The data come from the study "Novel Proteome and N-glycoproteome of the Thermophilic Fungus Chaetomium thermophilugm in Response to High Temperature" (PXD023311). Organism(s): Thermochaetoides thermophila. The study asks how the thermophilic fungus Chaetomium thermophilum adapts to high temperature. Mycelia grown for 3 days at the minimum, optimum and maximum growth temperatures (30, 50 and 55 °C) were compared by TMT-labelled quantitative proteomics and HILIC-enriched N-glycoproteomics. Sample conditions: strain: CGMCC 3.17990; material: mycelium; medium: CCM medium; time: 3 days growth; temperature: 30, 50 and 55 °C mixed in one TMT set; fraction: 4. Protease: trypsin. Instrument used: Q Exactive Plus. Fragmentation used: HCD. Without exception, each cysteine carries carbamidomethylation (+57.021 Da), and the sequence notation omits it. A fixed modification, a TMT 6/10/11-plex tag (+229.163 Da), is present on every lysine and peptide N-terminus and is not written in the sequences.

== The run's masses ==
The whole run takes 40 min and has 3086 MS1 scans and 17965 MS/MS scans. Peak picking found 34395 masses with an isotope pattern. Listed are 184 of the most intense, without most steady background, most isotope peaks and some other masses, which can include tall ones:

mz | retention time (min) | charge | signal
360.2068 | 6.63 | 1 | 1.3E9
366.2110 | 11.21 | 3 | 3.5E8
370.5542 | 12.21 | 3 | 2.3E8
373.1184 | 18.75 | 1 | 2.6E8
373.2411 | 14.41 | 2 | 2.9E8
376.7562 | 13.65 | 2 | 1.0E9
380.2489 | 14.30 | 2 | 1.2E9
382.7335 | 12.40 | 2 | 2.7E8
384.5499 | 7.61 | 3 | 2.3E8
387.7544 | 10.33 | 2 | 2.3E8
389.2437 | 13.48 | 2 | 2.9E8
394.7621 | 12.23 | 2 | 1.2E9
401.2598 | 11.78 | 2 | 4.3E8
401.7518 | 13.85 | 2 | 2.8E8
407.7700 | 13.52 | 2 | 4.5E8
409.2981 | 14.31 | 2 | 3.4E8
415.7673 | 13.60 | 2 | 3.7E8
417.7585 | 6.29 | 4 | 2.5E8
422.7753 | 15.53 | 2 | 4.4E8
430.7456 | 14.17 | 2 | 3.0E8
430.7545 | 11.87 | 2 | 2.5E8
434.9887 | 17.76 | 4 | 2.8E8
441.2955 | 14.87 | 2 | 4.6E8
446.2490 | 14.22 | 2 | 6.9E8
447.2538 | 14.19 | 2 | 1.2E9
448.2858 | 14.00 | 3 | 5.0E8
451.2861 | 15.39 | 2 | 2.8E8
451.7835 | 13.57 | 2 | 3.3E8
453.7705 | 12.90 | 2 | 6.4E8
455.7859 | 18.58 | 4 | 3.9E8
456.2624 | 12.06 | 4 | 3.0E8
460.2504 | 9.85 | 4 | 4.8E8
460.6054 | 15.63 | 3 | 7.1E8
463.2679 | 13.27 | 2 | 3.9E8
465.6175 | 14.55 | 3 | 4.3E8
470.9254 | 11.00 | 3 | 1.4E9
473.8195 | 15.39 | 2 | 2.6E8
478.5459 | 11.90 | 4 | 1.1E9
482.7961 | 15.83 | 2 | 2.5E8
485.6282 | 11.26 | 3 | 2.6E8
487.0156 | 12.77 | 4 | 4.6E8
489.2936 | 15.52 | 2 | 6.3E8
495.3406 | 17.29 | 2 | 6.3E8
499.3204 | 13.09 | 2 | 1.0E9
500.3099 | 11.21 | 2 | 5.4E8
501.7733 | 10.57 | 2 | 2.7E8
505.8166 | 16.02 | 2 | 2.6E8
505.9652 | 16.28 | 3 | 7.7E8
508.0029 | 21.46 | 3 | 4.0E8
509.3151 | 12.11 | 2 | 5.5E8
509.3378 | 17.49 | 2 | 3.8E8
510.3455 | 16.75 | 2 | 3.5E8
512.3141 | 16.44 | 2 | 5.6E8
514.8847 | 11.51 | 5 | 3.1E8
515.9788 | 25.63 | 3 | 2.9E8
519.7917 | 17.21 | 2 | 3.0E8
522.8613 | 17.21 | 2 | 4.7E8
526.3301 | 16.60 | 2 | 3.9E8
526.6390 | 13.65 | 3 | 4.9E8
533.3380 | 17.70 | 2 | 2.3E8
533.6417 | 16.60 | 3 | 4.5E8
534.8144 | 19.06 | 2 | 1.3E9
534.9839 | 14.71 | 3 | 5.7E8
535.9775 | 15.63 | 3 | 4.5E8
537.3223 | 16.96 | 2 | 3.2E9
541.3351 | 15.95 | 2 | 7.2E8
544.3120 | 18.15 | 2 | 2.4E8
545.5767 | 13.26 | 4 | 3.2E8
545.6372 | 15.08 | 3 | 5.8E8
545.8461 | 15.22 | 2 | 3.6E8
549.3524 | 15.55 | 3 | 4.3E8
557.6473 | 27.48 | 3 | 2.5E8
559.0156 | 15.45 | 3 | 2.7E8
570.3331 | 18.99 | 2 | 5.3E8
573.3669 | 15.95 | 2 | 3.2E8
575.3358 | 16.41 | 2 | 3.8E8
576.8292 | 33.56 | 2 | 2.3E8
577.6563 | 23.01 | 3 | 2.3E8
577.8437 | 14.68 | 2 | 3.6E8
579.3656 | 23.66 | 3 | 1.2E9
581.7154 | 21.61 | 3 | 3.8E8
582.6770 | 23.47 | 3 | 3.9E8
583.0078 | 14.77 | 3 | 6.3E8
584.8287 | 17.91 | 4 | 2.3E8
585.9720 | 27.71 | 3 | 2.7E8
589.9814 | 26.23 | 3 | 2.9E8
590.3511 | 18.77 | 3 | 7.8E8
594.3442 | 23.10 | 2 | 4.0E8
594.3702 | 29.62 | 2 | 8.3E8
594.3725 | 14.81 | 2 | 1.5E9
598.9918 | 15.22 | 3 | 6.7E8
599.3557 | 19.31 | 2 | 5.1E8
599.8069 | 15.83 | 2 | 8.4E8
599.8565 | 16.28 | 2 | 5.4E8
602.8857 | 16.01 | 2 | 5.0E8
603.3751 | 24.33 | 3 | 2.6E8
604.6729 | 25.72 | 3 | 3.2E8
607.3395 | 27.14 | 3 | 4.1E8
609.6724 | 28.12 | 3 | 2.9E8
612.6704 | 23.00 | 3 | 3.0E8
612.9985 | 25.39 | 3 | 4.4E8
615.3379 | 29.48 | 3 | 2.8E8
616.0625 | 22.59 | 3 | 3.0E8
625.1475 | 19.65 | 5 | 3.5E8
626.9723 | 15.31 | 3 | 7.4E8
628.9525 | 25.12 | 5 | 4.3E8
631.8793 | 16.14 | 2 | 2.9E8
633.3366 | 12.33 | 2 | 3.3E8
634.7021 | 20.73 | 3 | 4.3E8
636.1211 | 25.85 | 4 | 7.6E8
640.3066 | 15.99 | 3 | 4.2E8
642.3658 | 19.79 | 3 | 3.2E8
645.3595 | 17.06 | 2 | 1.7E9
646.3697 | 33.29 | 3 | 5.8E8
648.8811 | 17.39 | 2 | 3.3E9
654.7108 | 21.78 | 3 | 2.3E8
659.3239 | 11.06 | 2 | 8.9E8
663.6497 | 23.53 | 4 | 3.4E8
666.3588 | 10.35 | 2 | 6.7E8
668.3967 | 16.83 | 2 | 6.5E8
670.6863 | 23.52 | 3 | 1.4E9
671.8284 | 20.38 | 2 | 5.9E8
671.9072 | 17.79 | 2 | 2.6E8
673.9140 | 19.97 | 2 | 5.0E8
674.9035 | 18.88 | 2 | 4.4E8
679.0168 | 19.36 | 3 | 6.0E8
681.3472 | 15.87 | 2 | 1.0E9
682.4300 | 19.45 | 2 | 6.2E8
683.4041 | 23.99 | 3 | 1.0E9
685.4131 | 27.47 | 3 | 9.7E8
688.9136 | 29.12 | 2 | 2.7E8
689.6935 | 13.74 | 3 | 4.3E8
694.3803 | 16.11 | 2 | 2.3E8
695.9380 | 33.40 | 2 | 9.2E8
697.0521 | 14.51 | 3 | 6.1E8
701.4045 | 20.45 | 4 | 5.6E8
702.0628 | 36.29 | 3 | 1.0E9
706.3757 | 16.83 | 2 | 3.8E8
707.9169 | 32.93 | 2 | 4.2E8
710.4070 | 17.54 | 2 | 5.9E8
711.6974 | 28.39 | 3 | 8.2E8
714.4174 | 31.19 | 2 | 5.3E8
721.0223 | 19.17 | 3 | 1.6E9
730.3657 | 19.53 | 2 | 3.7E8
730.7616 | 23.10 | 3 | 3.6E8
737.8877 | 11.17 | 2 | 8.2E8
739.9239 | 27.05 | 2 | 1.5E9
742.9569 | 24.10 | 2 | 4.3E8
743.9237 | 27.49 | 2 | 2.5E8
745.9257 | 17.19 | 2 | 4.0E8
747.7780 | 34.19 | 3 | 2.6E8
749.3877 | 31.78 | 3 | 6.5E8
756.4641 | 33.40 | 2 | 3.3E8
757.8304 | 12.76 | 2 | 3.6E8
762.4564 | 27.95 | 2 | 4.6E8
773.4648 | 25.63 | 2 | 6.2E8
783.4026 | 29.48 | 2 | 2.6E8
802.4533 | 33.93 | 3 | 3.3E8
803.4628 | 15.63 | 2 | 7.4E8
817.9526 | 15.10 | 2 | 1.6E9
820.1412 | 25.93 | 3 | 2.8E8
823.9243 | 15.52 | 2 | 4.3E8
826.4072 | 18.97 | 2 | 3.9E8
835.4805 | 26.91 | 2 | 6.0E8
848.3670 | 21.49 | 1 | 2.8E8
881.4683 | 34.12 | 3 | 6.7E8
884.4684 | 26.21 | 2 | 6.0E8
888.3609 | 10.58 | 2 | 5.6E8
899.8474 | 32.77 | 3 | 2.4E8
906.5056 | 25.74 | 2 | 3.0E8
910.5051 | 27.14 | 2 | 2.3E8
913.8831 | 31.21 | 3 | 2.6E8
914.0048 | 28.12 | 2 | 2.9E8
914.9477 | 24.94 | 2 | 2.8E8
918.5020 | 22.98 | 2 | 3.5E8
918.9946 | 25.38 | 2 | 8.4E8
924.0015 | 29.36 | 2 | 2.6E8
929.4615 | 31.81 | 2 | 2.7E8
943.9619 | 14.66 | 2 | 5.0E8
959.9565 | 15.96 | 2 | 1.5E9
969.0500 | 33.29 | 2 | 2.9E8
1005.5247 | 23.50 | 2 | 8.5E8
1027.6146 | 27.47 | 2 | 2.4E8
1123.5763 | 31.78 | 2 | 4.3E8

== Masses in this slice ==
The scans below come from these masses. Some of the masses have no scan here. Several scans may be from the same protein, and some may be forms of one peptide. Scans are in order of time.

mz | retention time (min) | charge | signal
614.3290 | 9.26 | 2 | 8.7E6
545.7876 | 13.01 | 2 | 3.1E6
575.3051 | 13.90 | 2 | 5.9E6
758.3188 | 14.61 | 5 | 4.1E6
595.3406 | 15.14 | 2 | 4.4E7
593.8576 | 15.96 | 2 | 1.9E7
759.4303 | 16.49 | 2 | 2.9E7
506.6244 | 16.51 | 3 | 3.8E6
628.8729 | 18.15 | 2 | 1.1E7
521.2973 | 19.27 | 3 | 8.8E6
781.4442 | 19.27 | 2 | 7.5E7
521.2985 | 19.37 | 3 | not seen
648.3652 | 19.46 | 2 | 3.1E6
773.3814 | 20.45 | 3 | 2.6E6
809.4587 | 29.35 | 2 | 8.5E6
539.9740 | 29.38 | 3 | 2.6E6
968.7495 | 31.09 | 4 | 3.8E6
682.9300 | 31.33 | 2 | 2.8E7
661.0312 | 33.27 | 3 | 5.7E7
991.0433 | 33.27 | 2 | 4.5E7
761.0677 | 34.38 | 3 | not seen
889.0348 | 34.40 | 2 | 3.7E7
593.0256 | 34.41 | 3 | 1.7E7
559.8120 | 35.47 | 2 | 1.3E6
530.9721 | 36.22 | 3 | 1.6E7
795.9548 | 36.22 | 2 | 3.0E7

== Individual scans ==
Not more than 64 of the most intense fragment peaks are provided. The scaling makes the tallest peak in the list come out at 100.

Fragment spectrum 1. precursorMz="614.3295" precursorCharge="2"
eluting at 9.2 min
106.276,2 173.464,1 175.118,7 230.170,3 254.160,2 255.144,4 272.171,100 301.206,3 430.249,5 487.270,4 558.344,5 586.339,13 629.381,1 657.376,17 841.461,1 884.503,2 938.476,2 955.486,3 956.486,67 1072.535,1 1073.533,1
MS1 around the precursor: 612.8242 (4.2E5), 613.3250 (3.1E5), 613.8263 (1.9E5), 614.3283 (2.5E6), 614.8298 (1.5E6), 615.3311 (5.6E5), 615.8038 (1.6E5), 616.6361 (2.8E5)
Labelled peaks: y2 = 272.17; b8 = 956.49; b5 = 657.38; b4 = 586.34; y1 = 175.12; b2 = 430.25; a4 = 558.34; y2-NH3 = 255.14; b3 = 487.27; tag ion = 230.17; b1 = 301.21; b8-H2O = 938.48; y2-H2O = 254.16; b7 = 841.46; a5 = 629.38
Peptide matches:
1) AEGVAPSDPR | very high
Source protein: Signal recognition particle subunit SRP68 (CTHT_0033730, G0S5V2, Chaetomium thermophilum)

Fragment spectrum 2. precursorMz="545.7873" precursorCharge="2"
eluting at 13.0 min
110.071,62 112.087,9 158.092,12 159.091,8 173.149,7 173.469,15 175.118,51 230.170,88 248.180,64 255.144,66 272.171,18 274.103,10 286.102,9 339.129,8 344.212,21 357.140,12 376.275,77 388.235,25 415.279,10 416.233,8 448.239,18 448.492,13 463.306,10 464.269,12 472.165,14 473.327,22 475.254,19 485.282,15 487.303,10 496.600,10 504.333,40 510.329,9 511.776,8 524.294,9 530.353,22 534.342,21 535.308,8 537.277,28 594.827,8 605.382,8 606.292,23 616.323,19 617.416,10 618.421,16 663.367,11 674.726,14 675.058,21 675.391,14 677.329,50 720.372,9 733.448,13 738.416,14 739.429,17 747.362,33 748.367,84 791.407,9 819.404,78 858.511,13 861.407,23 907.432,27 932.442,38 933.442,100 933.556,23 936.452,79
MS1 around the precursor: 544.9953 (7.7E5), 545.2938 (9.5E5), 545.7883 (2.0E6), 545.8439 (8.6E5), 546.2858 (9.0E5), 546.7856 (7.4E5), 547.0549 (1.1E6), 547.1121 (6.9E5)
Labelled peaks: tag ion = 230.17; b5 = 748.37; b6 = 819.40; y2-NH3 = 255.14; y1 = 175.12; b4 = 677.33; y7 = 747.36; prec-NH3²⁺ = 537.28; b3 = 606.29; b1 = 344.21; b2 = 475.25; y6 = 616.32; y2 = 272.17; y5 = 485.28; y1-NH3 = 158.09; a6 = 791.41; imm(R-NH3) = 112.09; a5 = 720.37
Peptide matches:
1) NMMAAAPR | very high
Source protein: ARID domain-containing protein (CTHT_0020070, G0S385, Chaetomium thermophilum)

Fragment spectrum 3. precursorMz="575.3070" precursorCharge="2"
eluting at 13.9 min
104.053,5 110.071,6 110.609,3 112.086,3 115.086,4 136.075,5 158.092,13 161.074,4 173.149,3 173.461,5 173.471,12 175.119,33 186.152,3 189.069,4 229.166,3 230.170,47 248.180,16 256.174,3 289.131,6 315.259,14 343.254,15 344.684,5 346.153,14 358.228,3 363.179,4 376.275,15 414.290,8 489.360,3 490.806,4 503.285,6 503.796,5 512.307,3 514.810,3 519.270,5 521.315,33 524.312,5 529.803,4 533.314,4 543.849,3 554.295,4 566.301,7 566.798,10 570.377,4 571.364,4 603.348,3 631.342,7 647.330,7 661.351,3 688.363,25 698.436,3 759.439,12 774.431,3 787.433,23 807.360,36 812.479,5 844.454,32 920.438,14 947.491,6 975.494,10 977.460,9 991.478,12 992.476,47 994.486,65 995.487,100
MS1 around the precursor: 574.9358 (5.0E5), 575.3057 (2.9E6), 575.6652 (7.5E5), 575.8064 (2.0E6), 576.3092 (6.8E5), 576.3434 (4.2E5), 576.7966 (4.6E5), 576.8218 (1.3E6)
Labelled peaks: tag ion = 230.17; y7 = 807.36; y1 = 175.12; b6 = 844.45; b4 = 688.36; b5 = 787.43; b1 = 343.25; a1 = 315.26; y3-NH3 = 346.15; y1-NH3 = 158.09; a5 = 759.44; b7 = 975.49; prec-NH3²⁺ = 566.80; b3 = 631.34; prec-H2O²⁺ = 566.30; y6 = 647.33; b2 = 503.29; y2-NH3 = 289.13; imm(M) = 104.05; y5 = 519.27; y3 = 363.18; imm(R-NH3) = 112.09; a3 = 603.35
Peptide matches:
1) ICQGVGMR | very high
Source protein: RNA 3'-terminal phosphate cyclase domain-containing protein (CTHT_0014820, G0S1U2, Chaetomium thermophilum)

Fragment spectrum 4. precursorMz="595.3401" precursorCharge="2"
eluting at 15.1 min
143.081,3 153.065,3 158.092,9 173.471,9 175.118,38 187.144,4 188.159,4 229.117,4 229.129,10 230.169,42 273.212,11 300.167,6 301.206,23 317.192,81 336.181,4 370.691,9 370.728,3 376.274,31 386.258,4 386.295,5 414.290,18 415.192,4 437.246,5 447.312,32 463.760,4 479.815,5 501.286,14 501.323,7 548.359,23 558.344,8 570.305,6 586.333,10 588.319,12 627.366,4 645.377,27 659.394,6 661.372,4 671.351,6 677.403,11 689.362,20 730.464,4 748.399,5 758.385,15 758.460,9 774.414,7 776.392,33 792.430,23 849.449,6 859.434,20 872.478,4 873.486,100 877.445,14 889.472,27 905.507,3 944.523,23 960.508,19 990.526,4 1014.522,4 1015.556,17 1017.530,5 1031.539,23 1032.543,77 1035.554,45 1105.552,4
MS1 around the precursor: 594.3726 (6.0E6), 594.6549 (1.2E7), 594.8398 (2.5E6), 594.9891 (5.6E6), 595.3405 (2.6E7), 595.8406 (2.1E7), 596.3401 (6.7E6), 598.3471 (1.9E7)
Labelled peaks: b7 = 873.49; y3 = 317.19; tag ion = 230.17; y1 = 175.12; y8 = 776.39; b5 = 645.38; y9 = 889.47; b8 = 944.52; b1 = 301.21; y7 = 689.36; b2 = 414.29; b9 = 1015.56; a1 = 273.21; prec-H2O²⁺ = 586.33; y2-NH3 = 229.13; b6 = 758.46; y1-NH3 = 158.09; b4 = 558.34; b3 = 501.32; y3-NH3 = 300.17; y7-H2O = 671.35; a2 = 386.30; b5-H2O = 627.37; a6 = 730.46; y7-H2O²⁺ = 336.18; y4-NH3 = 415.19; int. LD = 229.12; int. AA = 143.08
Peptide matches:
1) ALSGSLDAAR | very high
Source protein: Protein transport protein SEC24 (CTHT_0048450, G0SB06, Chaetomium thermophilum)

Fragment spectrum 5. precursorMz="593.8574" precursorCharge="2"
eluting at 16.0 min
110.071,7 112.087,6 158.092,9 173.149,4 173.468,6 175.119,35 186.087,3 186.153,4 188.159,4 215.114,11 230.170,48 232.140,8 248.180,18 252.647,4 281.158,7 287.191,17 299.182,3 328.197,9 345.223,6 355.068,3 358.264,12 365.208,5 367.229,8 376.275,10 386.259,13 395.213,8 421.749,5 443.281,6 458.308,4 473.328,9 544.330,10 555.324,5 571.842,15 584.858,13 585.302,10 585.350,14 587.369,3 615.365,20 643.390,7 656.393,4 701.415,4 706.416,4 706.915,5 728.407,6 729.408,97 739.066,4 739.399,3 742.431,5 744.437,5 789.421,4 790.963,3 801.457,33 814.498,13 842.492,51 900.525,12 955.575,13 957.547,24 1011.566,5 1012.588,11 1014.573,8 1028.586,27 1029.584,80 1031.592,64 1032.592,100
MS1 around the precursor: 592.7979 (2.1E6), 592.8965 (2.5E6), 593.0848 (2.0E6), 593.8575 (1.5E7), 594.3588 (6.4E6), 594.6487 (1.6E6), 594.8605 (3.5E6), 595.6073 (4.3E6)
Labelled peaks: b6 = 729.41; b7 = 842.49; tag ion = 230.17; y1 = 175.12; y8 = 801.46; b5 = 615.37; b1 = 287.19; prec-NH3²⁺ = 585.35; prec-H2O²⁺ = 584.86; b2 = 386.26; b8 = 955.58; a7 = 814.50; a2 = 358.26; y9 = 900.53; y2-NH3 = 215.11; b9 = 1012.59; b4 = 544.33; y1-NH3 = 158.09; y3-NH3 = 328.20; y2 = 232.14; y6 = 643.39; b3 = 443.28; imm(R-NH3) = 112.09; y3 = 345.22; y5-NH3 = 555.32; y7 = 744.44; a6 = 701.42; y4 = 458.31; a5 = 587.37; int. AN = 186.09
Peptide matches:
1) GVGTANIIGR | very high
Source protein: DNA damage-inducible protein 1 (CTHT_0029630, G0S8E8, Chaetomium thermophilum)

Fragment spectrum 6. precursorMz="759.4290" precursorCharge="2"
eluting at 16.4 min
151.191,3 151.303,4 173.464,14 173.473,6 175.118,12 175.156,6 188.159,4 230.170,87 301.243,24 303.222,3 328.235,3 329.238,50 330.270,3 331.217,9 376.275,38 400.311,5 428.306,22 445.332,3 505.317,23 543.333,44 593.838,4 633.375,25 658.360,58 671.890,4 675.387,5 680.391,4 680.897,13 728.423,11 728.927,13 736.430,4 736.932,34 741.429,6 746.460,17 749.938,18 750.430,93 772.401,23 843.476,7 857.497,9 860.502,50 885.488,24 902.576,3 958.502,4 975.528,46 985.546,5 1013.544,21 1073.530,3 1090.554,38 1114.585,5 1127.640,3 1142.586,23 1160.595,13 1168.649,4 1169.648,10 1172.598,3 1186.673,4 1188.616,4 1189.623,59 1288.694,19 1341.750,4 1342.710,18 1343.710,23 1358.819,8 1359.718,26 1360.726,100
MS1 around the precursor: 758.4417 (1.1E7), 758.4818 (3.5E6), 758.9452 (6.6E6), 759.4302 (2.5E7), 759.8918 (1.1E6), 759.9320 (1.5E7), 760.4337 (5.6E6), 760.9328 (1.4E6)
Labelled peaks: prec-H2O²⁺ = 750.43; tag ion = 230.17; y8 = 1189.62; b4 = 658.36; b1 = 329.24; y5 = 860.50; y6 = 975.53; b3 = 543.33; y1 = 376.28; y7 = 1090.55; y3 = 633.38; b6 = 885.49; a1 = 301.24; b8 = 1142.59; y2 = 505.32; b5 = 772.40; b2 = 428.31; b7 = 1013.54; y4 = 746.46; a6 = 857.50; y5-NH3 = 843.48; a2 = 400.31; a7 = 985.55; a8 = 1114.59; y6-NH3 = 958.50; y8-NH3 = 1172.60; y7-NH3 = 1073.53
Peptide matches:
1) VVDDNLQEK | very high
Source protein: Methyltransferase-like protein (CTHT_0018290, G0S2S3, Chaetomium thermophilum)

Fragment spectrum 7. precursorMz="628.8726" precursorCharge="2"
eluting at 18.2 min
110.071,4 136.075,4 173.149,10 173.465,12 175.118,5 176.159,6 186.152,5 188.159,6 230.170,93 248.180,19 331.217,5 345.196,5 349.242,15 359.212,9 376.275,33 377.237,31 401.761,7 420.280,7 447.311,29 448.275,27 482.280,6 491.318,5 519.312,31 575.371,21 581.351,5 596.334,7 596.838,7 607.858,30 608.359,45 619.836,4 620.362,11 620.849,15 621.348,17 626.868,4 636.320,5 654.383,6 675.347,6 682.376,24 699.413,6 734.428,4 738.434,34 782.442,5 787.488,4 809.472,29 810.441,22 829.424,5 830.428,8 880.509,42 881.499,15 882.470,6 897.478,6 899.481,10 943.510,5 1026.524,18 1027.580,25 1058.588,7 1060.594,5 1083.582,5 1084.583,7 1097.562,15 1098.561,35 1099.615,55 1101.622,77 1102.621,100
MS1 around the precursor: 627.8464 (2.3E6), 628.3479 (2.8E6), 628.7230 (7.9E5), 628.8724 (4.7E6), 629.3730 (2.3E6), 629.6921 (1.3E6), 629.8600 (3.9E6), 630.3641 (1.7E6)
Labelled peaks: tag ion = 230.17; y6 = 880.51; y4 = 738.43; y1 = 376.28; b1 = 377.24; b3 = 519.31; y2 = 447.31; y5 = 809.47; b2 = 448.28; b4 = 682.38; b5 = 810.44; y3 = 575.37; a1 = 349.24; prec-NH3²⁺ = 620.36; a2 = 420.28; a4 = 654.38; a3 = 491.32; a5 = 782.44; imm(Y) = 136.08
Peptide matches:
1) FAAYQAK | very high
Source protein: Signal recognition particle subunit SRP68 (CTHT_0033730, G0S5V2, Chaetomium thermophilum)

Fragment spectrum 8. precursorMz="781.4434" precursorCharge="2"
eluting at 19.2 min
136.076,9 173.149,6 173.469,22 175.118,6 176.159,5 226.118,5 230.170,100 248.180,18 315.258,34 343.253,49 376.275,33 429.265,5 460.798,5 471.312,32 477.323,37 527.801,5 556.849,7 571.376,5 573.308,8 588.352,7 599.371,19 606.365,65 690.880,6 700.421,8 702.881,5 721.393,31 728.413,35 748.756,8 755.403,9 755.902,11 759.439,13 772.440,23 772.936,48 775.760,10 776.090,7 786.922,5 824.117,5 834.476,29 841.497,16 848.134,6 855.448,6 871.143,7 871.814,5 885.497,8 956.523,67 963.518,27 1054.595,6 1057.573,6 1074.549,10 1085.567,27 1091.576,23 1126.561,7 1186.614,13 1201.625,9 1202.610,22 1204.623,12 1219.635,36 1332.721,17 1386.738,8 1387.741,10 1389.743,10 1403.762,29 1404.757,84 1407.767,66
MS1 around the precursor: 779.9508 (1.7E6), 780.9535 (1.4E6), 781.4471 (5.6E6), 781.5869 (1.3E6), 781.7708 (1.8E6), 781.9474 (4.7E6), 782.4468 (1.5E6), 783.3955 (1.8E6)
Labelled peaks: tag ion = 230.17; b6 = 956.52; y3 = 606.37; b1 = 343.25; prec-NH3²⁺ = 772.94; y2 = 477.32; y8 = 1219.64; b4 = 728.41; a1 = 315.26; y1 = 376.28; b2 = 471.31; y4 = 721.39; y5 = 834.48; y6 = 963.52; b7 = 1085.57; y7 = 1091.58; prec-H2O²⁺ = 772.44; y8-NH3 = 1202.61; b3 = 599.37; b5 = 841.50; b8 = 1186.61; y7-NH3 = 1074.55; y8-H2O = 1201.63; a4 = 700.42; y3-H2O = 588.35; a7 = 1057.57; a3 = 571.38
Peptide matches:
1) IQQELDETK | very high
Source protein: Synaptobrevin homolog YKT6 (CTHT_0026260, G0S6C4, Chaetomium thermophilum)

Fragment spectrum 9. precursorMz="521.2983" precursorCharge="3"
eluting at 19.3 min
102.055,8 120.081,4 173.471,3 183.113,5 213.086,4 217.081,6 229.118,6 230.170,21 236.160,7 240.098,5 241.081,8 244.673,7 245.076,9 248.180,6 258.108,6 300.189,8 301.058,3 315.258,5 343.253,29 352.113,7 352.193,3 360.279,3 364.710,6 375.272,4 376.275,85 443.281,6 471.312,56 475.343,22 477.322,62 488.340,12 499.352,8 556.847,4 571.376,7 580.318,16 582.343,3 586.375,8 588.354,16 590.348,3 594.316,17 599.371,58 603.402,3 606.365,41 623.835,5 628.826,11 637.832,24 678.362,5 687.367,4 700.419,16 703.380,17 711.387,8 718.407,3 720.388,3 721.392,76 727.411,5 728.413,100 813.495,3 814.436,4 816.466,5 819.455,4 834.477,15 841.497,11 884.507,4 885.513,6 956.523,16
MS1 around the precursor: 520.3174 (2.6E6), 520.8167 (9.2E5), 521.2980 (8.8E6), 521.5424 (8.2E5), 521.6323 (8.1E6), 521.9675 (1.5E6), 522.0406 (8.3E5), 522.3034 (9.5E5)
Same neutral mass as scan 8, in a different charge state and at about the same time. The peaks in common include scan 8's b4, b5, b6, y1, y2, y3, y4 and y5.
Labelled peaks: b4 = 728.41; y1 = 376.28; y4 = 721.39; y2 = 477.32; b3 = 599.37; b2 = 471.31; y3 = 606.37; b1 = 343.25; tag ion = 230.17; y4-H2O = 703.38; a4 = 700.42; y3-H2O = 588.35; b6 = 956.52; y5 = 834.48; b5 = 841.50; int. DE = 245.08; imm(E) = 102.06; b4-NH3 = 711.39; a3 = 571.38; int. LD = 229.12; int. DE-CO = 217.08; int. QE = 258.11; a1 = 315.26; int. QE-H2O = 240.10; y5-H2O = 816.47; b3-NH3 = 582.34; y4-H2O²⁺ = 352.19
Peptide matches:
1) IQQELDETK | very high
Source protein: Synaptobrevin homolog YKT6 (CTHT_0026260, G0S6C4, Chaetomium thermophilum)

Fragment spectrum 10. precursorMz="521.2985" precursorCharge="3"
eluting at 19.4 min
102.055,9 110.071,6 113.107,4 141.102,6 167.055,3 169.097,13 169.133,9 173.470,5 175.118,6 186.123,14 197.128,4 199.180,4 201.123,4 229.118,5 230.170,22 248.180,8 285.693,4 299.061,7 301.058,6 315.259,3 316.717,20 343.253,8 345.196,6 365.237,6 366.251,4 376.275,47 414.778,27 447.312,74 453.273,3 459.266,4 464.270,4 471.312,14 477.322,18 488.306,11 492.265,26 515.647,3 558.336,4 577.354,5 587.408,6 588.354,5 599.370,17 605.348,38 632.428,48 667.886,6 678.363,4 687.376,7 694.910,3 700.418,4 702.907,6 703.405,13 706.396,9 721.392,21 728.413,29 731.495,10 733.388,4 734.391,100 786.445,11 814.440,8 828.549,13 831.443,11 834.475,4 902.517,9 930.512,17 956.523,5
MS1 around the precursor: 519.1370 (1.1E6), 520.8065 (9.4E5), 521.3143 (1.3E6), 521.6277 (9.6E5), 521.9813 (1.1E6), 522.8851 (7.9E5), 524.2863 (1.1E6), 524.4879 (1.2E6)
Same precursor as scan 9 and at about the same time. Recurring here: that scan's b2, b3, b4, b6, y1, y2, y4 and y5.
Labelled peaks: y1 = 376.28; b4 = 728.41; tag ion = 230.17; y4 = 721.39; y2 = 477.32; b3 = 599.37; b2 = 471.31; imm(E) = 102.06; b1 = 343.25; b6 = 956.52; y3-H2O = 588.35; a4 = 700.42; y5 = 834.48; a1 = 315.26
Peptide matches:
1) IQQELDETK | very high
Source protein: Synaptobrevin homolog YKT6 (CTHT_0026260, G0S6C4, Chaetomium thermophilum)

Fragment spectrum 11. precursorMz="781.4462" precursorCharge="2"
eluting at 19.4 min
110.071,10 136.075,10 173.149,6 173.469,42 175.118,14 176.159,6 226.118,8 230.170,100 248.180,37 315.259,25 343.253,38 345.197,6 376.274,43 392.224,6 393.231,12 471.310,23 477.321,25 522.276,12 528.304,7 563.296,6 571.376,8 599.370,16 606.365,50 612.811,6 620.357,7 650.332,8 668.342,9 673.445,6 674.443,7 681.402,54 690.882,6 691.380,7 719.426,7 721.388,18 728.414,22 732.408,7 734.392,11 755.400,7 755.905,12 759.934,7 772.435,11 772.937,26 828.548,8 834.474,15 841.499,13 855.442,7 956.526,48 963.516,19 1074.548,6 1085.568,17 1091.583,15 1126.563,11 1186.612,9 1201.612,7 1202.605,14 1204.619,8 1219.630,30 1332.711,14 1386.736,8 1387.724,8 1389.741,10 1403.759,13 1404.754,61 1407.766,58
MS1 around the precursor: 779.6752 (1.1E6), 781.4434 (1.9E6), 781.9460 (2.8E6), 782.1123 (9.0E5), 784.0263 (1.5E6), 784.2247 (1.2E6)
The same neutral mass as scan 10, in a different charge state and at about the same time. Recurring here: scan 10's b2, b3, b4, b6, y1, y2, y4 and y5.
Labelled peaks: tag ion = 230.17; y3 = 606.37; b6 = 956.53; y1 = 376.27; b1 = 343.25; y8 = 1219.63; prec-NH3²⁺ = 772.94; y2 = 477.32; a1 = 315.26; b2 = 471.31; b4 = 728.41; y6 = 963.52; y4 = 721.39; b7 = 1085.57; b3 = 599.37; y5 = 834.47; y7 = 1091.58; y8-NH3 = 1202.61; b5 = 841.50; prec-H2O²⁺ = 772.44; b8 = 1186.61; a3 = 571.38; y8-H2O = 1201.61; y7-NH3 = 1074.55
Peptide matches:
1) IQQELDETK | very high
Source protein: Synaptobrevin homolog YKT6 (CTHT_0026260, G0S6C4, Chaetomium thermophilum)

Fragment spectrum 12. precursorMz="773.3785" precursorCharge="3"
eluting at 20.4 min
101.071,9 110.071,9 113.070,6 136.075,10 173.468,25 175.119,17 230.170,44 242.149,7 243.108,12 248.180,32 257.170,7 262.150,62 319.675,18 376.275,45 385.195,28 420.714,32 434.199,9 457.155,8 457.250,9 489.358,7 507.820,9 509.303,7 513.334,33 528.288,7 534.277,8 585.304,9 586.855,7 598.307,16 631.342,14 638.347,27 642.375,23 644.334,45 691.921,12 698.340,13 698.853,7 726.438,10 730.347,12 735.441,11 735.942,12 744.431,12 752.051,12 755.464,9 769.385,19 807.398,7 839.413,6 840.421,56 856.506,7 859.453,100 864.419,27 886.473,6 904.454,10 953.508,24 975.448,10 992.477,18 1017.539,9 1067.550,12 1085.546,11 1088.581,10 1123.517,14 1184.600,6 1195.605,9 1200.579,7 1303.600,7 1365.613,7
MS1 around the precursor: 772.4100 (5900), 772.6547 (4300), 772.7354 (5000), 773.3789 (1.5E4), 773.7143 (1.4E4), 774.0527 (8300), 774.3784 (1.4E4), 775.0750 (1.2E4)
Labelled peaks: y2 = 262.15; b6 = 840.42; y6 = 644.33; tag ion = 230.17; b6²⁺ = 420.71; b5²⁺ = 385.20; y8 = 864.42; b4 = 638.35; b7 = 953.51; b5 = 769.39; b4²⁺ = 319.68; y9 = 992.48; y1 = 175.12; b9²⁺ = 598.31; y10 = 1123.52; b8 = 1067.55; int. NQ = 243.11; imm(Y) = 136.08; y9-NH3 = 975.45; y4 = 434.20; imm(H) = 110.07; imm(Q) = 101.07; b9 = 1195.61; b8²⁺ = 534.28; y12 = 1365.61; b3 = 509.30; y7 = 807.40
Peptide matches:
1) HAAEMAINQMQGYPIGN(+0.98)SR | very high
Source protein: RRM domain-containing protein (CTHT_0055850, G0SC42, Chaetomium thermophilum)

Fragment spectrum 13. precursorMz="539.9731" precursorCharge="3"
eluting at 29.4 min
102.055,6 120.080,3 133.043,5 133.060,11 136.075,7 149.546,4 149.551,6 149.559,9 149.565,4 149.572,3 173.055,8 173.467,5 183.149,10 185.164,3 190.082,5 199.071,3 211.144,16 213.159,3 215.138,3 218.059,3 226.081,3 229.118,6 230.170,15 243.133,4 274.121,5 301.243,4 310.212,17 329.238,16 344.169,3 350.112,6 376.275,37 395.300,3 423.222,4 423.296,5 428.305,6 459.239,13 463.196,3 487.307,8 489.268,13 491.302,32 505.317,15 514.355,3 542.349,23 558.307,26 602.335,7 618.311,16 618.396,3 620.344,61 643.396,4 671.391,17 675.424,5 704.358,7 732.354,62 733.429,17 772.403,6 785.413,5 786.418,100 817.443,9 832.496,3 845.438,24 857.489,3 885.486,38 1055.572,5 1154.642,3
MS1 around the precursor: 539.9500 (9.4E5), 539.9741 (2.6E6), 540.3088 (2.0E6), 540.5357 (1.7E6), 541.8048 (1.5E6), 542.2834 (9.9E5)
Labelled peaks: b5 = 786.42; y3 = 620.34; b6 = 885.49; y1 = 376.28; y2 = 491.30; b3 = 558.31; y4 = 733.43; b4 = 671.39; tag ion = 230.17; b2 = 459.24; y3-H2O = 602.34; int. LD = 229.12; imm(E) = 102.06; int. IE = 243.13; a4 = 643.40; int. IE-CO = 215.14; a6 = 857.49; int. VL = 213.16; int. VL-CO = 185.16; y5 = 832.50
Peptide matches:
1) NDVLDVIEDK | very high
Source protein: Uncharacterized protein (CTHT_0059960, G0SEW7, Chaetomium thermophilum)

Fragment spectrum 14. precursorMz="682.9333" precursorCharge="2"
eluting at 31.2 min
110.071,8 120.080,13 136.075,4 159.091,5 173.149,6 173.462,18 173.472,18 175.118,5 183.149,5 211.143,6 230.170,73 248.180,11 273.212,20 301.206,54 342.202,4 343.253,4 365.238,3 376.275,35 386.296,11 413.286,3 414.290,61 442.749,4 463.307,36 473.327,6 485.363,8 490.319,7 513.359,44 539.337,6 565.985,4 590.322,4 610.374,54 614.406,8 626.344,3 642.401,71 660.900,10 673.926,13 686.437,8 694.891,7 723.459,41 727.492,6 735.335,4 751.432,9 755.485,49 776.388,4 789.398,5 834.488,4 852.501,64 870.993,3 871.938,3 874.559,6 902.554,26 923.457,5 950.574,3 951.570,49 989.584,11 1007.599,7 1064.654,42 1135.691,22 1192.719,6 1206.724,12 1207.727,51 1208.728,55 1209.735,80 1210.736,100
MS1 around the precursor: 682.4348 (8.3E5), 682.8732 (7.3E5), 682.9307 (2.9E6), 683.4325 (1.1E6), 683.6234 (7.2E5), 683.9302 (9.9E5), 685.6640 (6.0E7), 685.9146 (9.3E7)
Labelled peaks: tag ion = 230.17; b4 = 642.40; y5 = 852.50; b2 = 414.29; b1 = 301.21; y3 = 610.37; b5 = 755.49; y6 = 951.57; b3 = 513.36; y7 = 1064.65; y4 = 723.46; y2 = 463.31; y1 = 376.28; b6 = 902.55; a1 = 273.21; prec-H2O²⁺ = 673.93; imm(F) = 120.08; a2 = 386.30; b7 = 989.58; a4 = 614.41; a3 = 485.36; a5 = 727.49; a6 = 874.56; int. LVE = 342.20; y5-H2O = 834.49
Peptide matches:
1) ALVEIFSK | very high
Source protein: Signal recognition particle subunit SRP68 (CTHT_0033730, G0S5V2, Chaetomium thermophilum)

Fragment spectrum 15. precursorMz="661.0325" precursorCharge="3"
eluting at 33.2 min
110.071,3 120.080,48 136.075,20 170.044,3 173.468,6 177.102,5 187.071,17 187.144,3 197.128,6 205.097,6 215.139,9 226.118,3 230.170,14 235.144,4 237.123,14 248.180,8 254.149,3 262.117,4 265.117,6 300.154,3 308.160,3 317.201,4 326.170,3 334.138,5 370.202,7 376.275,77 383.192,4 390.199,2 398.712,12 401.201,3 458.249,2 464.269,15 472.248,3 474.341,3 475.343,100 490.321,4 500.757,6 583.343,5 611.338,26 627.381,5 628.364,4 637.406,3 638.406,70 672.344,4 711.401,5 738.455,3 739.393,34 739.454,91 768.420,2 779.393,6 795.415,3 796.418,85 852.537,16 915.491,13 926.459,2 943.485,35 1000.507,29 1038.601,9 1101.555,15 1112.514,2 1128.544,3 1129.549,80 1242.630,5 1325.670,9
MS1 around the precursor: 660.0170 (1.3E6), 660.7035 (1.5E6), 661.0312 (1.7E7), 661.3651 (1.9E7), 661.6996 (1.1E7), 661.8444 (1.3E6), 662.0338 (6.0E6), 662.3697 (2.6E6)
Labelled peaks: y2 = 475.34; y4 = 739.45; b5 = 796.42; b8 = 1129.55; y1 = 376.28; y3 = 638.41; imm(F) = 120.08; b6 = 943.49; b4 = 739.39; b7 = 1000.51; b3 = 611.34; imm(Y) = 136.08; int. GE = 187.07; y5 = 852.54; a8 = 1101.56; b2 = 464.27; int. TY-CO = 237.12; tag ion = 230.17; a6 = 915.49; int. IT = 215.14; y7 = 1038.60; b10-H2O = 1325.67; int. IT-H2O = 197.13; int. GF = 205.10; int. TY = 265.12; b5-NH3 = 779.39; int. GF-CO = 177.10; a4 = 711.40; b9 = 1242.63; a3 = 583.34; int. FGE = 334.14; int. GFG = 262.12; b1 = 317.20; int. GEIT = 401.20; int. IT-CO = 187.14; int. GEI = 300.15; b8-NH3 = 1112.51; b6-NH3 = 926.46; a5 = 768.42
Peptide matches:
1) SFFQGFGEITYVK | very high
Source protein: RRM domain-containing protein (CTHT_0055850, G0SC42, Chaetomium thermophilum)

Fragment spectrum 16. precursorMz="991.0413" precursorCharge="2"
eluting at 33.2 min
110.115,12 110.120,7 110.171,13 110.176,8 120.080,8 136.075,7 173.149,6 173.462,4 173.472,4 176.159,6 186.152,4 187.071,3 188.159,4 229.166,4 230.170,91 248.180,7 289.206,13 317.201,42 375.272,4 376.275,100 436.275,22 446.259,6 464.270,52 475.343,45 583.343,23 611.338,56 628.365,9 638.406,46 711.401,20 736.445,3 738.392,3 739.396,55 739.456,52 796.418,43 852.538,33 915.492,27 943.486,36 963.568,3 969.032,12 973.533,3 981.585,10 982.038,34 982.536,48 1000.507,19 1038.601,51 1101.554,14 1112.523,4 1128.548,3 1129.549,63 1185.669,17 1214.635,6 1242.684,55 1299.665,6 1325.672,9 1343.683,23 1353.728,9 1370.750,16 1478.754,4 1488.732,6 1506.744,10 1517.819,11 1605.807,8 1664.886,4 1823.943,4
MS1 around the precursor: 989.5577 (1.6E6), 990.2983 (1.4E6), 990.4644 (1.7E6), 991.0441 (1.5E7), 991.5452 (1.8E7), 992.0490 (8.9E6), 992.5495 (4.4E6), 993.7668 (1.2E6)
Same neutral mass as scan 15, at another charge and at about the same time. Recurring here: that scan's b7, b8, y1, y2, y3, y4, y5 and y7.
Labelled peaks: y1 = 376.28; tag ion = 230.17; b8 = 1129.55; b3 = 611.34; b4 = 739.40; y9 = 1242.68; y4 = 739.46; b2 = 464.27; y7 = 1038.60; prec-NH3²⁺ = 982.54; y3 = 638.41; y2 = 475.34; b5 = 796.42; b1 = 317.20; b6 = 943.49; prec-H2O²⁺ = 982.04; y5 = 852.54; a6 = 915.49; a3 = 583.34; b10 = 1343.68; a2 = 436.28; a4 = 711.40; b7 = 1000.51; y8 = 1185.67; y10 = 1370.75; a8 = 1101.55; a1 = 289.21; y11 = 1517.82; y6 = 981.59; b11 = 1506.74; y10-NH3 = 1353.73; b10-H2O = 1325.67; b12 = 1605.81; imm(F) = 120.08; imm(Y) = 136.08; b2-H2O = 446.26; b11-H2O = 1488.73; a11 = 1478.75; b8-NH3 = 1112.52; y12 = 1664.89; y6-H2O = 963.57; int. GE = 187.07
Peptide matches:
1) SFFQGFGEITYVK | very high
Source protein: RRM domain-containing protein (CTHT_0055850, G0SC42, Chaetomium thermophilum)

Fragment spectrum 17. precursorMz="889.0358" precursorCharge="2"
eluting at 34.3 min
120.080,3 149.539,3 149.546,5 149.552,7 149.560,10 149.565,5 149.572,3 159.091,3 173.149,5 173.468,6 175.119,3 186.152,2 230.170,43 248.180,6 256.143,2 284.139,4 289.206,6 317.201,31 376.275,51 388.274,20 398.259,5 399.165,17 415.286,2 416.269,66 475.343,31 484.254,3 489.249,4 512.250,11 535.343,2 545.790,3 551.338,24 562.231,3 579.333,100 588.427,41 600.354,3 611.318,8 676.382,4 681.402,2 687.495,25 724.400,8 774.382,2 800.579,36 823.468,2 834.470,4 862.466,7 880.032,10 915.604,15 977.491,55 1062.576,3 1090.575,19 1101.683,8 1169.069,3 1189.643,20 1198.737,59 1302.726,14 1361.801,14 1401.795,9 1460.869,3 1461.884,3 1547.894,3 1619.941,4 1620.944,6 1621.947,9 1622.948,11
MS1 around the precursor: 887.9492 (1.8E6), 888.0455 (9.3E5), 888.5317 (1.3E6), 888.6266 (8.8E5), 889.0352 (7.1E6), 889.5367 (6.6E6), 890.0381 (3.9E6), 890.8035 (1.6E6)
Labelled peaks: b3 = 579.33; b2 = 416.27; y8 = 1198.74; b6 = 977.49; y1 = 376.28; tag ion = 230.17; y3 = 588.43; y5 = 800.58; b1 = 317.20; y2 = 475.34; y4 = 687.50; b8 = 1189.64; a2 = 388.27; b7 = 1090.58; int. PWD = 399.17; y6 = 915.60; b9 = 1302.73; y9 = 1361.80; int. PWDI = 512.25; prec-H2O²⁺ = 880.03; b10 = 1401.80; int. PWDIV = 611.32; int. PWDIVL = 724.40; y7 = 1101.68; b5 = 862.47; a1 = 289.21; b2-H2O = 398.26; a5 = 834.47; b4 = 676.38; int. PW = 284.14; y10 M+1 = 1461.88; int. YPWD = 562.23; y10 = 1460.87; imm(W) = 159.09; a7 = 1062.58; y9²⁺ = 681.40; int. PW-CO = 256.14
Peptide matches:
1) SVYPWDIVLVK | very high
Source protein: Eukaryotic translation initiation factor 3 subunit D (CTHT_0003590, G0RZN4, Chaetomium thermophilum)

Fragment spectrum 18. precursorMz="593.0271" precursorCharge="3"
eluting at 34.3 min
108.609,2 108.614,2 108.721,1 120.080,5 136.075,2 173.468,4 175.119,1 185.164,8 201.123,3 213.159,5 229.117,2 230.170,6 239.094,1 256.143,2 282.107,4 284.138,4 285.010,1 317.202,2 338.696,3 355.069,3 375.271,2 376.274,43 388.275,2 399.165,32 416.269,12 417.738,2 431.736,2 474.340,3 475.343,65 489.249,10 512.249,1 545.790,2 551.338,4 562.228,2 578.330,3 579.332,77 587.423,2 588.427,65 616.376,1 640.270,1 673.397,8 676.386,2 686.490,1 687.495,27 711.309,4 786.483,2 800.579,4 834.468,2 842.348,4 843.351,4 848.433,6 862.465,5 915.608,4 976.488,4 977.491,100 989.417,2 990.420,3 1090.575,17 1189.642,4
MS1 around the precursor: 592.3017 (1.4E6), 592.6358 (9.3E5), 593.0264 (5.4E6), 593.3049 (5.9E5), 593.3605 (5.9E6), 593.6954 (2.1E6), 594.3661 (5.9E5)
Same neutral mass as scan 17, at another charge and at about the same time. Shared peaks include scan 17's b7, b8, y1, y2, y3, y4, y5 and y6.
Labelled peaks: b6 = 977.49; b3 = 579.33; y2 = 475.34; y3 = 588.43; y1 = 376.27; int. PWD = 399.17; y4 = 687.50; b7 = 1090.58; b2 = 416.27; int. IV-CO = 185.16; tag ion = 230.17; b5 = 862.47; int. IV = 213.16; int. PW = 284.14; y6 = 915.61; b8 = 1189.64; y5 = 800.58; int. DI-CO = 201.12; a5 = 834.47; int. PW-CO = 256.14; b4 = 676.39; imm(Y) = 136.08; int. DI = 229.12; b1 = 317.20; a2 = 388.28; int. YPWD = 562.23; int. PWDI = 512.25
Peptide matches:
1) SVYPWDIVLVK | very high
Source protein: Eukaryotic translation initiation factor 3 subunit D (CTHT_0003590, G0RZN4, Chaetomium thermophilum)

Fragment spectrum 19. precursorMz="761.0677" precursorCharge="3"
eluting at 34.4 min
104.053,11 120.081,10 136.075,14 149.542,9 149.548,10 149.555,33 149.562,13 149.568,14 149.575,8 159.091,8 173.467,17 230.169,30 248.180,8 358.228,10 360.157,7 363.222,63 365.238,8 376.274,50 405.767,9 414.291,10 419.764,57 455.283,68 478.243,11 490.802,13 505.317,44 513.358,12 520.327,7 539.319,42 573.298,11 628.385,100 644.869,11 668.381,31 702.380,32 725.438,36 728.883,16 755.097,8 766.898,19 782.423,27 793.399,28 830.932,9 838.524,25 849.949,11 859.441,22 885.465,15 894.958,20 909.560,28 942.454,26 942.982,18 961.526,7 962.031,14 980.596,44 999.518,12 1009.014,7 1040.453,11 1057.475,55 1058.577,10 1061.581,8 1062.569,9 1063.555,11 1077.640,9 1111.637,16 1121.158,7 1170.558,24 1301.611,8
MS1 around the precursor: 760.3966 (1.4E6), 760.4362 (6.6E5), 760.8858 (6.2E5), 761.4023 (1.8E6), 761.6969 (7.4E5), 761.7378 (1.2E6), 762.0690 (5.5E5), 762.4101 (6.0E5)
Labelled peaks: b4 = 628.39; y6 = 1057.48; y1 = 376.27; y2 = 505.32; b8 = 980.60; b5 = 725.44; y3 = 668.38; tag ion = 230.17; b7 = 909.56; y4 = 782.42; y5 = 942.45; b6 = 838.52; y7 = 1170.56; b9 = 1111.64; imm(Y) = 136.08; b3 = 513.36; y6-NH3 = 1040.45; imm(M) = 104.05; b2 = 414.29; y8 = 1301.61; int. MLD = 360.16
Peptide matches:
1) AIVDPLAAMLDCNYEK | very high
Source protein: 2-dehydropantoate 2-reductase-like protein (CTHT_0013110, G0S1C5, Chaetomium thermophilum)

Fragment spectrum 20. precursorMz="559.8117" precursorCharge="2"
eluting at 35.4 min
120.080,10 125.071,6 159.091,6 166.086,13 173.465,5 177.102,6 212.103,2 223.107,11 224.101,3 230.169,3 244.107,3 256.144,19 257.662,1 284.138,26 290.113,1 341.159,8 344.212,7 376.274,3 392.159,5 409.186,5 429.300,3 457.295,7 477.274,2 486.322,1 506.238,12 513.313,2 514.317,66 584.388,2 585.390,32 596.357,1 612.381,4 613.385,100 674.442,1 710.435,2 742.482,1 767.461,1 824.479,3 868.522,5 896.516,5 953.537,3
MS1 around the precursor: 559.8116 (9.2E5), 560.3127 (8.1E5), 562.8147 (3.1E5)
Labelled peaks: b4 = 613.39; b3 = 514.32; a4 = 585.39; int. PW = 284.14; int. PW-CO = 256.14; y1 = 166.09; y4 = 506.24; y2 = 223.11; imm(F) = 120.08; int. PWG = 341.16; b2 = 457.30; b1 = 344.21; imm(W) = 159.09; a6 = 868.52; y3 = 409.19; b6 = 896.52; int. WG = 244.11; tag ion = 230.17; b7 = 953.54; a2 = 429.30; b5 = 710.44; b4-NH3 = 596.36; a3 = 486.32
Peptide matches:
1) NLGVPWGF | very high
Source protein: Uncharacterized protein (CTHT_0018540, G0S2U7, Chaetomium thermophilum)

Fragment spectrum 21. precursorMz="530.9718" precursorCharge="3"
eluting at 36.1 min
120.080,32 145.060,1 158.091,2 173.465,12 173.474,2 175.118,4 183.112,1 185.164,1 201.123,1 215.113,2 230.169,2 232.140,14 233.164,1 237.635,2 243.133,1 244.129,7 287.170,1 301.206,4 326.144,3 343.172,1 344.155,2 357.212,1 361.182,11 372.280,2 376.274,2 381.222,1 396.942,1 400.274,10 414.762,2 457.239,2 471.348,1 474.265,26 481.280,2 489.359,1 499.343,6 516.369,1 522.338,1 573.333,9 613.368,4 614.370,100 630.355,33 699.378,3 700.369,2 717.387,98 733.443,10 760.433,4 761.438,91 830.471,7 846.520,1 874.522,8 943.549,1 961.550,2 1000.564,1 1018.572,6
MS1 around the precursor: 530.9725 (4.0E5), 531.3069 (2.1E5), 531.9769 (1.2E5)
Labelled peaks: b4 = 614.37; y7 = 717.39; b5 = 761.44; y6 = 630.36; imm(F) = 120.08; y4 = 474.27; y2 = 232.14; y3 = 361.18; a5 = 733.44; b2 = 400.27; y5 = 573.33; b6 = 874.52; int. SGV = 244.13; y8 = 830.47; b3 = 499.34; b8 = 1018.57; y1 = 175.12; b1 = 301.21; y7-H2O = 699.38; tag ion = 230.17; b7 = 961.55; y4²⁺ = 237.64; y4-NH3 = 457.24; a2 = 372.28; y2-NH3 = 215.11; y3-NH3 = 344.16; y1-NH3 = 158.09; int. ISGV = 357.21; int. SG = 145.06; int. IS = 201.12; y5²⁺ = 287.17; int. IS-H2O = 183.11; a3 = 471.35; a6 = 846.52; y3-H2O = 343.17; int. IE = 243.13; b7-H2O = 943.55; b8-H2O = 1000.56
Peptide matches:
1) AVVDFISGVIEGR | very high
Source protein: Uncharacterized protein (CTHT_0018540, G0S2U7, Chaetomium thermophilum)

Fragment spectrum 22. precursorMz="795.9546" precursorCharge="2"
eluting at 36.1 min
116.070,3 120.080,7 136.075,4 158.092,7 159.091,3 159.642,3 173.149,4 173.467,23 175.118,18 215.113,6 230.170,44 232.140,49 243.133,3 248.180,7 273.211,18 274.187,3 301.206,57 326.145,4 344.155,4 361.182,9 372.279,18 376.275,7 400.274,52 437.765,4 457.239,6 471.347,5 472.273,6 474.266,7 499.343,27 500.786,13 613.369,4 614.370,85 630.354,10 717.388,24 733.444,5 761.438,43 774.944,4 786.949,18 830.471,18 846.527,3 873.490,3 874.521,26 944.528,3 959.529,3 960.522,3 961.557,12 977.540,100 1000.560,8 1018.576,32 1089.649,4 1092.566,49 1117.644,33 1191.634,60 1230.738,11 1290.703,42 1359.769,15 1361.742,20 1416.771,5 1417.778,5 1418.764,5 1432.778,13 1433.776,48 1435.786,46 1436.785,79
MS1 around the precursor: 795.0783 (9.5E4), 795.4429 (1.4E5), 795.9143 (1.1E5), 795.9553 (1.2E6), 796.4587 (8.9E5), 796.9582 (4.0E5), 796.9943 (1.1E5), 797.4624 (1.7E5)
The same neutral mass as scan 21, at another charge and at about the same time. Shared peaks include scan 21's b8, y1, y2, y3, y4, y6, y7 and y8.
Labelled peaks: y9 = 977.54; b4 = 614.37; y11 = 1191.63; b1 = 301.21; b2 = 400.27; y10 = 1092.57; y2 = 232.14; tag ion = 230.17; b5 = 761.44; y12 = 1290.70; b9 = 1117.64; b8 = 1018.58; b3 = 499.34; b6 = 874.52; y7 = 717.39; a1 = 273.21; prec-H2O²⁺ = 786.95; a2 = 372.28; y8 = 830.47; y1 = 175.12; b11 = 1359.77; b7 = 961.56; y6 = 630.35; y3 = 361.18; b8-H2O = 1000.56; imm(F) = 120.08; y1-NH3 = 158.09; y4 = 474.27; y2-NH3 = 215.11; y4-NH3 = 457.24; a3 = 471.35; a5 = 733.44; a9 = 1089.65; y3-NH3 = 344.16; a6 = 846.53; y9-H2O = 959.53; int. IE = 243.13
Peptide matches:
1) AVVDFISGVIEGR | very high
Source protein: Uncharacterized protein (CTHT_0018540, G0S2U7, Chaetomium thermophilum)

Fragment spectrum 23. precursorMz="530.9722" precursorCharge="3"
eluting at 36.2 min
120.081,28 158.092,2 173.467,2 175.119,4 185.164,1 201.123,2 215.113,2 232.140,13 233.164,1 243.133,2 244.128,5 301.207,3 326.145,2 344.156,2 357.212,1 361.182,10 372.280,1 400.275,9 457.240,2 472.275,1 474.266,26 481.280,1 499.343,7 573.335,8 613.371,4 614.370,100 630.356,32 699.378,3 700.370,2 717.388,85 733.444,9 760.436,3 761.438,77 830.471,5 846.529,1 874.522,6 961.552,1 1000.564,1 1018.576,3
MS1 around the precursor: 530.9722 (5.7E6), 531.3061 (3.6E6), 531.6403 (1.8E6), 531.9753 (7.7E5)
Same neutral mass as scan 22, in a different charge state and at about the same time. Shared peaks include scan 22's b8, y1, y2, y3, y4, y6, y7 and y8.
Labelled peaks: b4 = 614.37; y7 = 717.39; b5 = 761.44; y6 = 630.36; imm(F) = 120.08; y4 = 474.27; y2 = 232.14; y3 = 361.18; a5 = 733.44; b2 = 400.28; y5 = 573.34; b3 = 499.34; b6 = 874.52; y8 = 830.47; int. SGV = 244.13; y1 = 175.12; b1 = 301.21; b8 = 1018.58; y7-H2O = 699.38; y4-NH3 = 457.24; y3-NH3 = 344.16; y1-NH3 = 158.09; y2-NH3 = 215.11; int. IE = 243.13; int. IS = 201.12; b8-H2O = 1000.56; a6 = 846.53; a2 = 372.28; int. ISGV = 357.21; b7 = 961.55
Peptide matches:
1) AVVDFISGVIEGR | very high
Source protein: Uncharacterized protein (CTHT_0018540, G0S2U7, Chaetomium thermophilum)

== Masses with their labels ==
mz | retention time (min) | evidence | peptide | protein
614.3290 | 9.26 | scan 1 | AEGVAPSDPR | Signal recognition particle subunit SRP68 (G0S5V2)
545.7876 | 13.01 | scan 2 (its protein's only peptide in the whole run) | NMMAAAPR | ARID domain-containing protein (G0S385) (rests on one peptide)
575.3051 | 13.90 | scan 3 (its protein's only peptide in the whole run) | ICQGVGMR | RNA 3'-terminal phosphate cyclase domain-containing protein (G0S1U2) (rests on one peptide)
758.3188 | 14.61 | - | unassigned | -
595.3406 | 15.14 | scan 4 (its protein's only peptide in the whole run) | ALSGSLDAAR | Protein transport protein SEC24 (G0SB06) (rests on one peptide)
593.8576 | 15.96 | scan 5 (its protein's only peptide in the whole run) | GVGTANIIGR | DNA damage-inducible protein 1 (G0S8E8) (rests on one peptide)
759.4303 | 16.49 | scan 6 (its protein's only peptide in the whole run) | VVDDNLQEK | Methyltransferase-like protein (G0S2S3) (rests on one peptide)
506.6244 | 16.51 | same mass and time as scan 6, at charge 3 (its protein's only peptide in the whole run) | VVDDNLQEK | Methyltransferase-like protein (G0S2S3) (rests on one peptide)
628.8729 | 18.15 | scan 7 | FAAYQAK | Signal recognition particle subunit SRP68 (G0S5V2)
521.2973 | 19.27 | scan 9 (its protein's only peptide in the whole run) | IQQELDETK | Synaptobrevin homolog YKT6 (G0S6C4) (rests on one peptide)
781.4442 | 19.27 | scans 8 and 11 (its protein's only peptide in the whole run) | IQQELDETK | Synaptobrevin homolog YKT6 (G0S6C4) (rests on one peptide)
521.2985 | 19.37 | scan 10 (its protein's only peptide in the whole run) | IQQELDETK | Synaptobrevin homolog YKT6 (G0S6C4) (rests on one peptide)
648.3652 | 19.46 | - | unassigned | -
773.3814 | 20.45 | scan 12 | HAAEMAINQMQGYPIGN(+0.98)SR | RRM domain-containing protein (G0SC42)
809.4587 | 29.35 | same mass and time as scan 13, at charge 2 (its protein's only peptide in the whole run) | NDVLDVIEDK | Uncharacterized protein (G0SEW7) (rests on one peptide)
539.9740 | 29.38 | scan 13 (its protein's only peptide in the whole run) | NDVLDVIEDK | Uncharacterized protein (G0SEW7) (rests on one peptide)
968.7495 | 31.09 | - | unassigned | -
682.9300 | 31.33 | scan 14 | ALVEIFSK | Signal recognition particle subunit SRP68 (G0S5V2)
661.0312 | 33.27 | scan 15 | SFFQGFGEITYVK | RRM domain-containing protein (G0SC42)
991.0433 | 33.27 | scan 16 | SFFQGFGEITYVK | RRM domain-containing protein (G0SC42)
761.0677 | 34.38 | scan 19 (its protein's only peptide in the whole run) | AIVDPLAAMLDCNYEK | 2-dehydropantoate 2-reductase-like protein (G0S1C5) (rests on one peptide)
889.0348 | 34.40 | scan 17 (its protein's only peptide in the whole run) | SVYPWDIVLVK | Eukaryotic translation initiation factor 3 subunit D (G0RZN4) (rests on one peptide)
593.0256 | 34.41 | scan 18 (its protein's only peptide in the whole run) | SVYPWDIVLVK | Eukaryotic translation initiation factor 3 subunit D (G0RZN4) (rests on one peptide)
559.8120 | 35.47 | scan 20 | NLGVPWGF | Uncharacterized protein (G0S2U7)
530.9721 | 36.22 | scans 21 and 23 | AVVDFISGVIEGR | Uncharacterized protein (G0S2U7)
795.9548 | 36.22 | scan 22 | AVVDFISGVIEGR | Uncharacterized protein (G0S2U7)

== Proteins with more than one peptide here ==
- Scans 1, 7 and 14: 3 peptides of Signal recognition particle subunit SRP68 (CTHT_0033730, G0S5V2, Chaetomium thermophilum). These scans cover residues 193-199, 321-330 and 516-523 of its 628 residues.
- Scans 12, 15 and 16: 2 peptides of RRM domain-containing protein (CTHT_0055850, G0SC42, Chaetomium thermophilum). These scans cover residues 287-299 and 315-333 of its 393 residues.
- Scans 20, 21, 22 and 23: 2 peptides of Uncharacterized protein (CTHT_0018540, G0S2U7, Chaetomium thermophilum). These scans cover residues 164-176 and 194-201 of its 207 residues.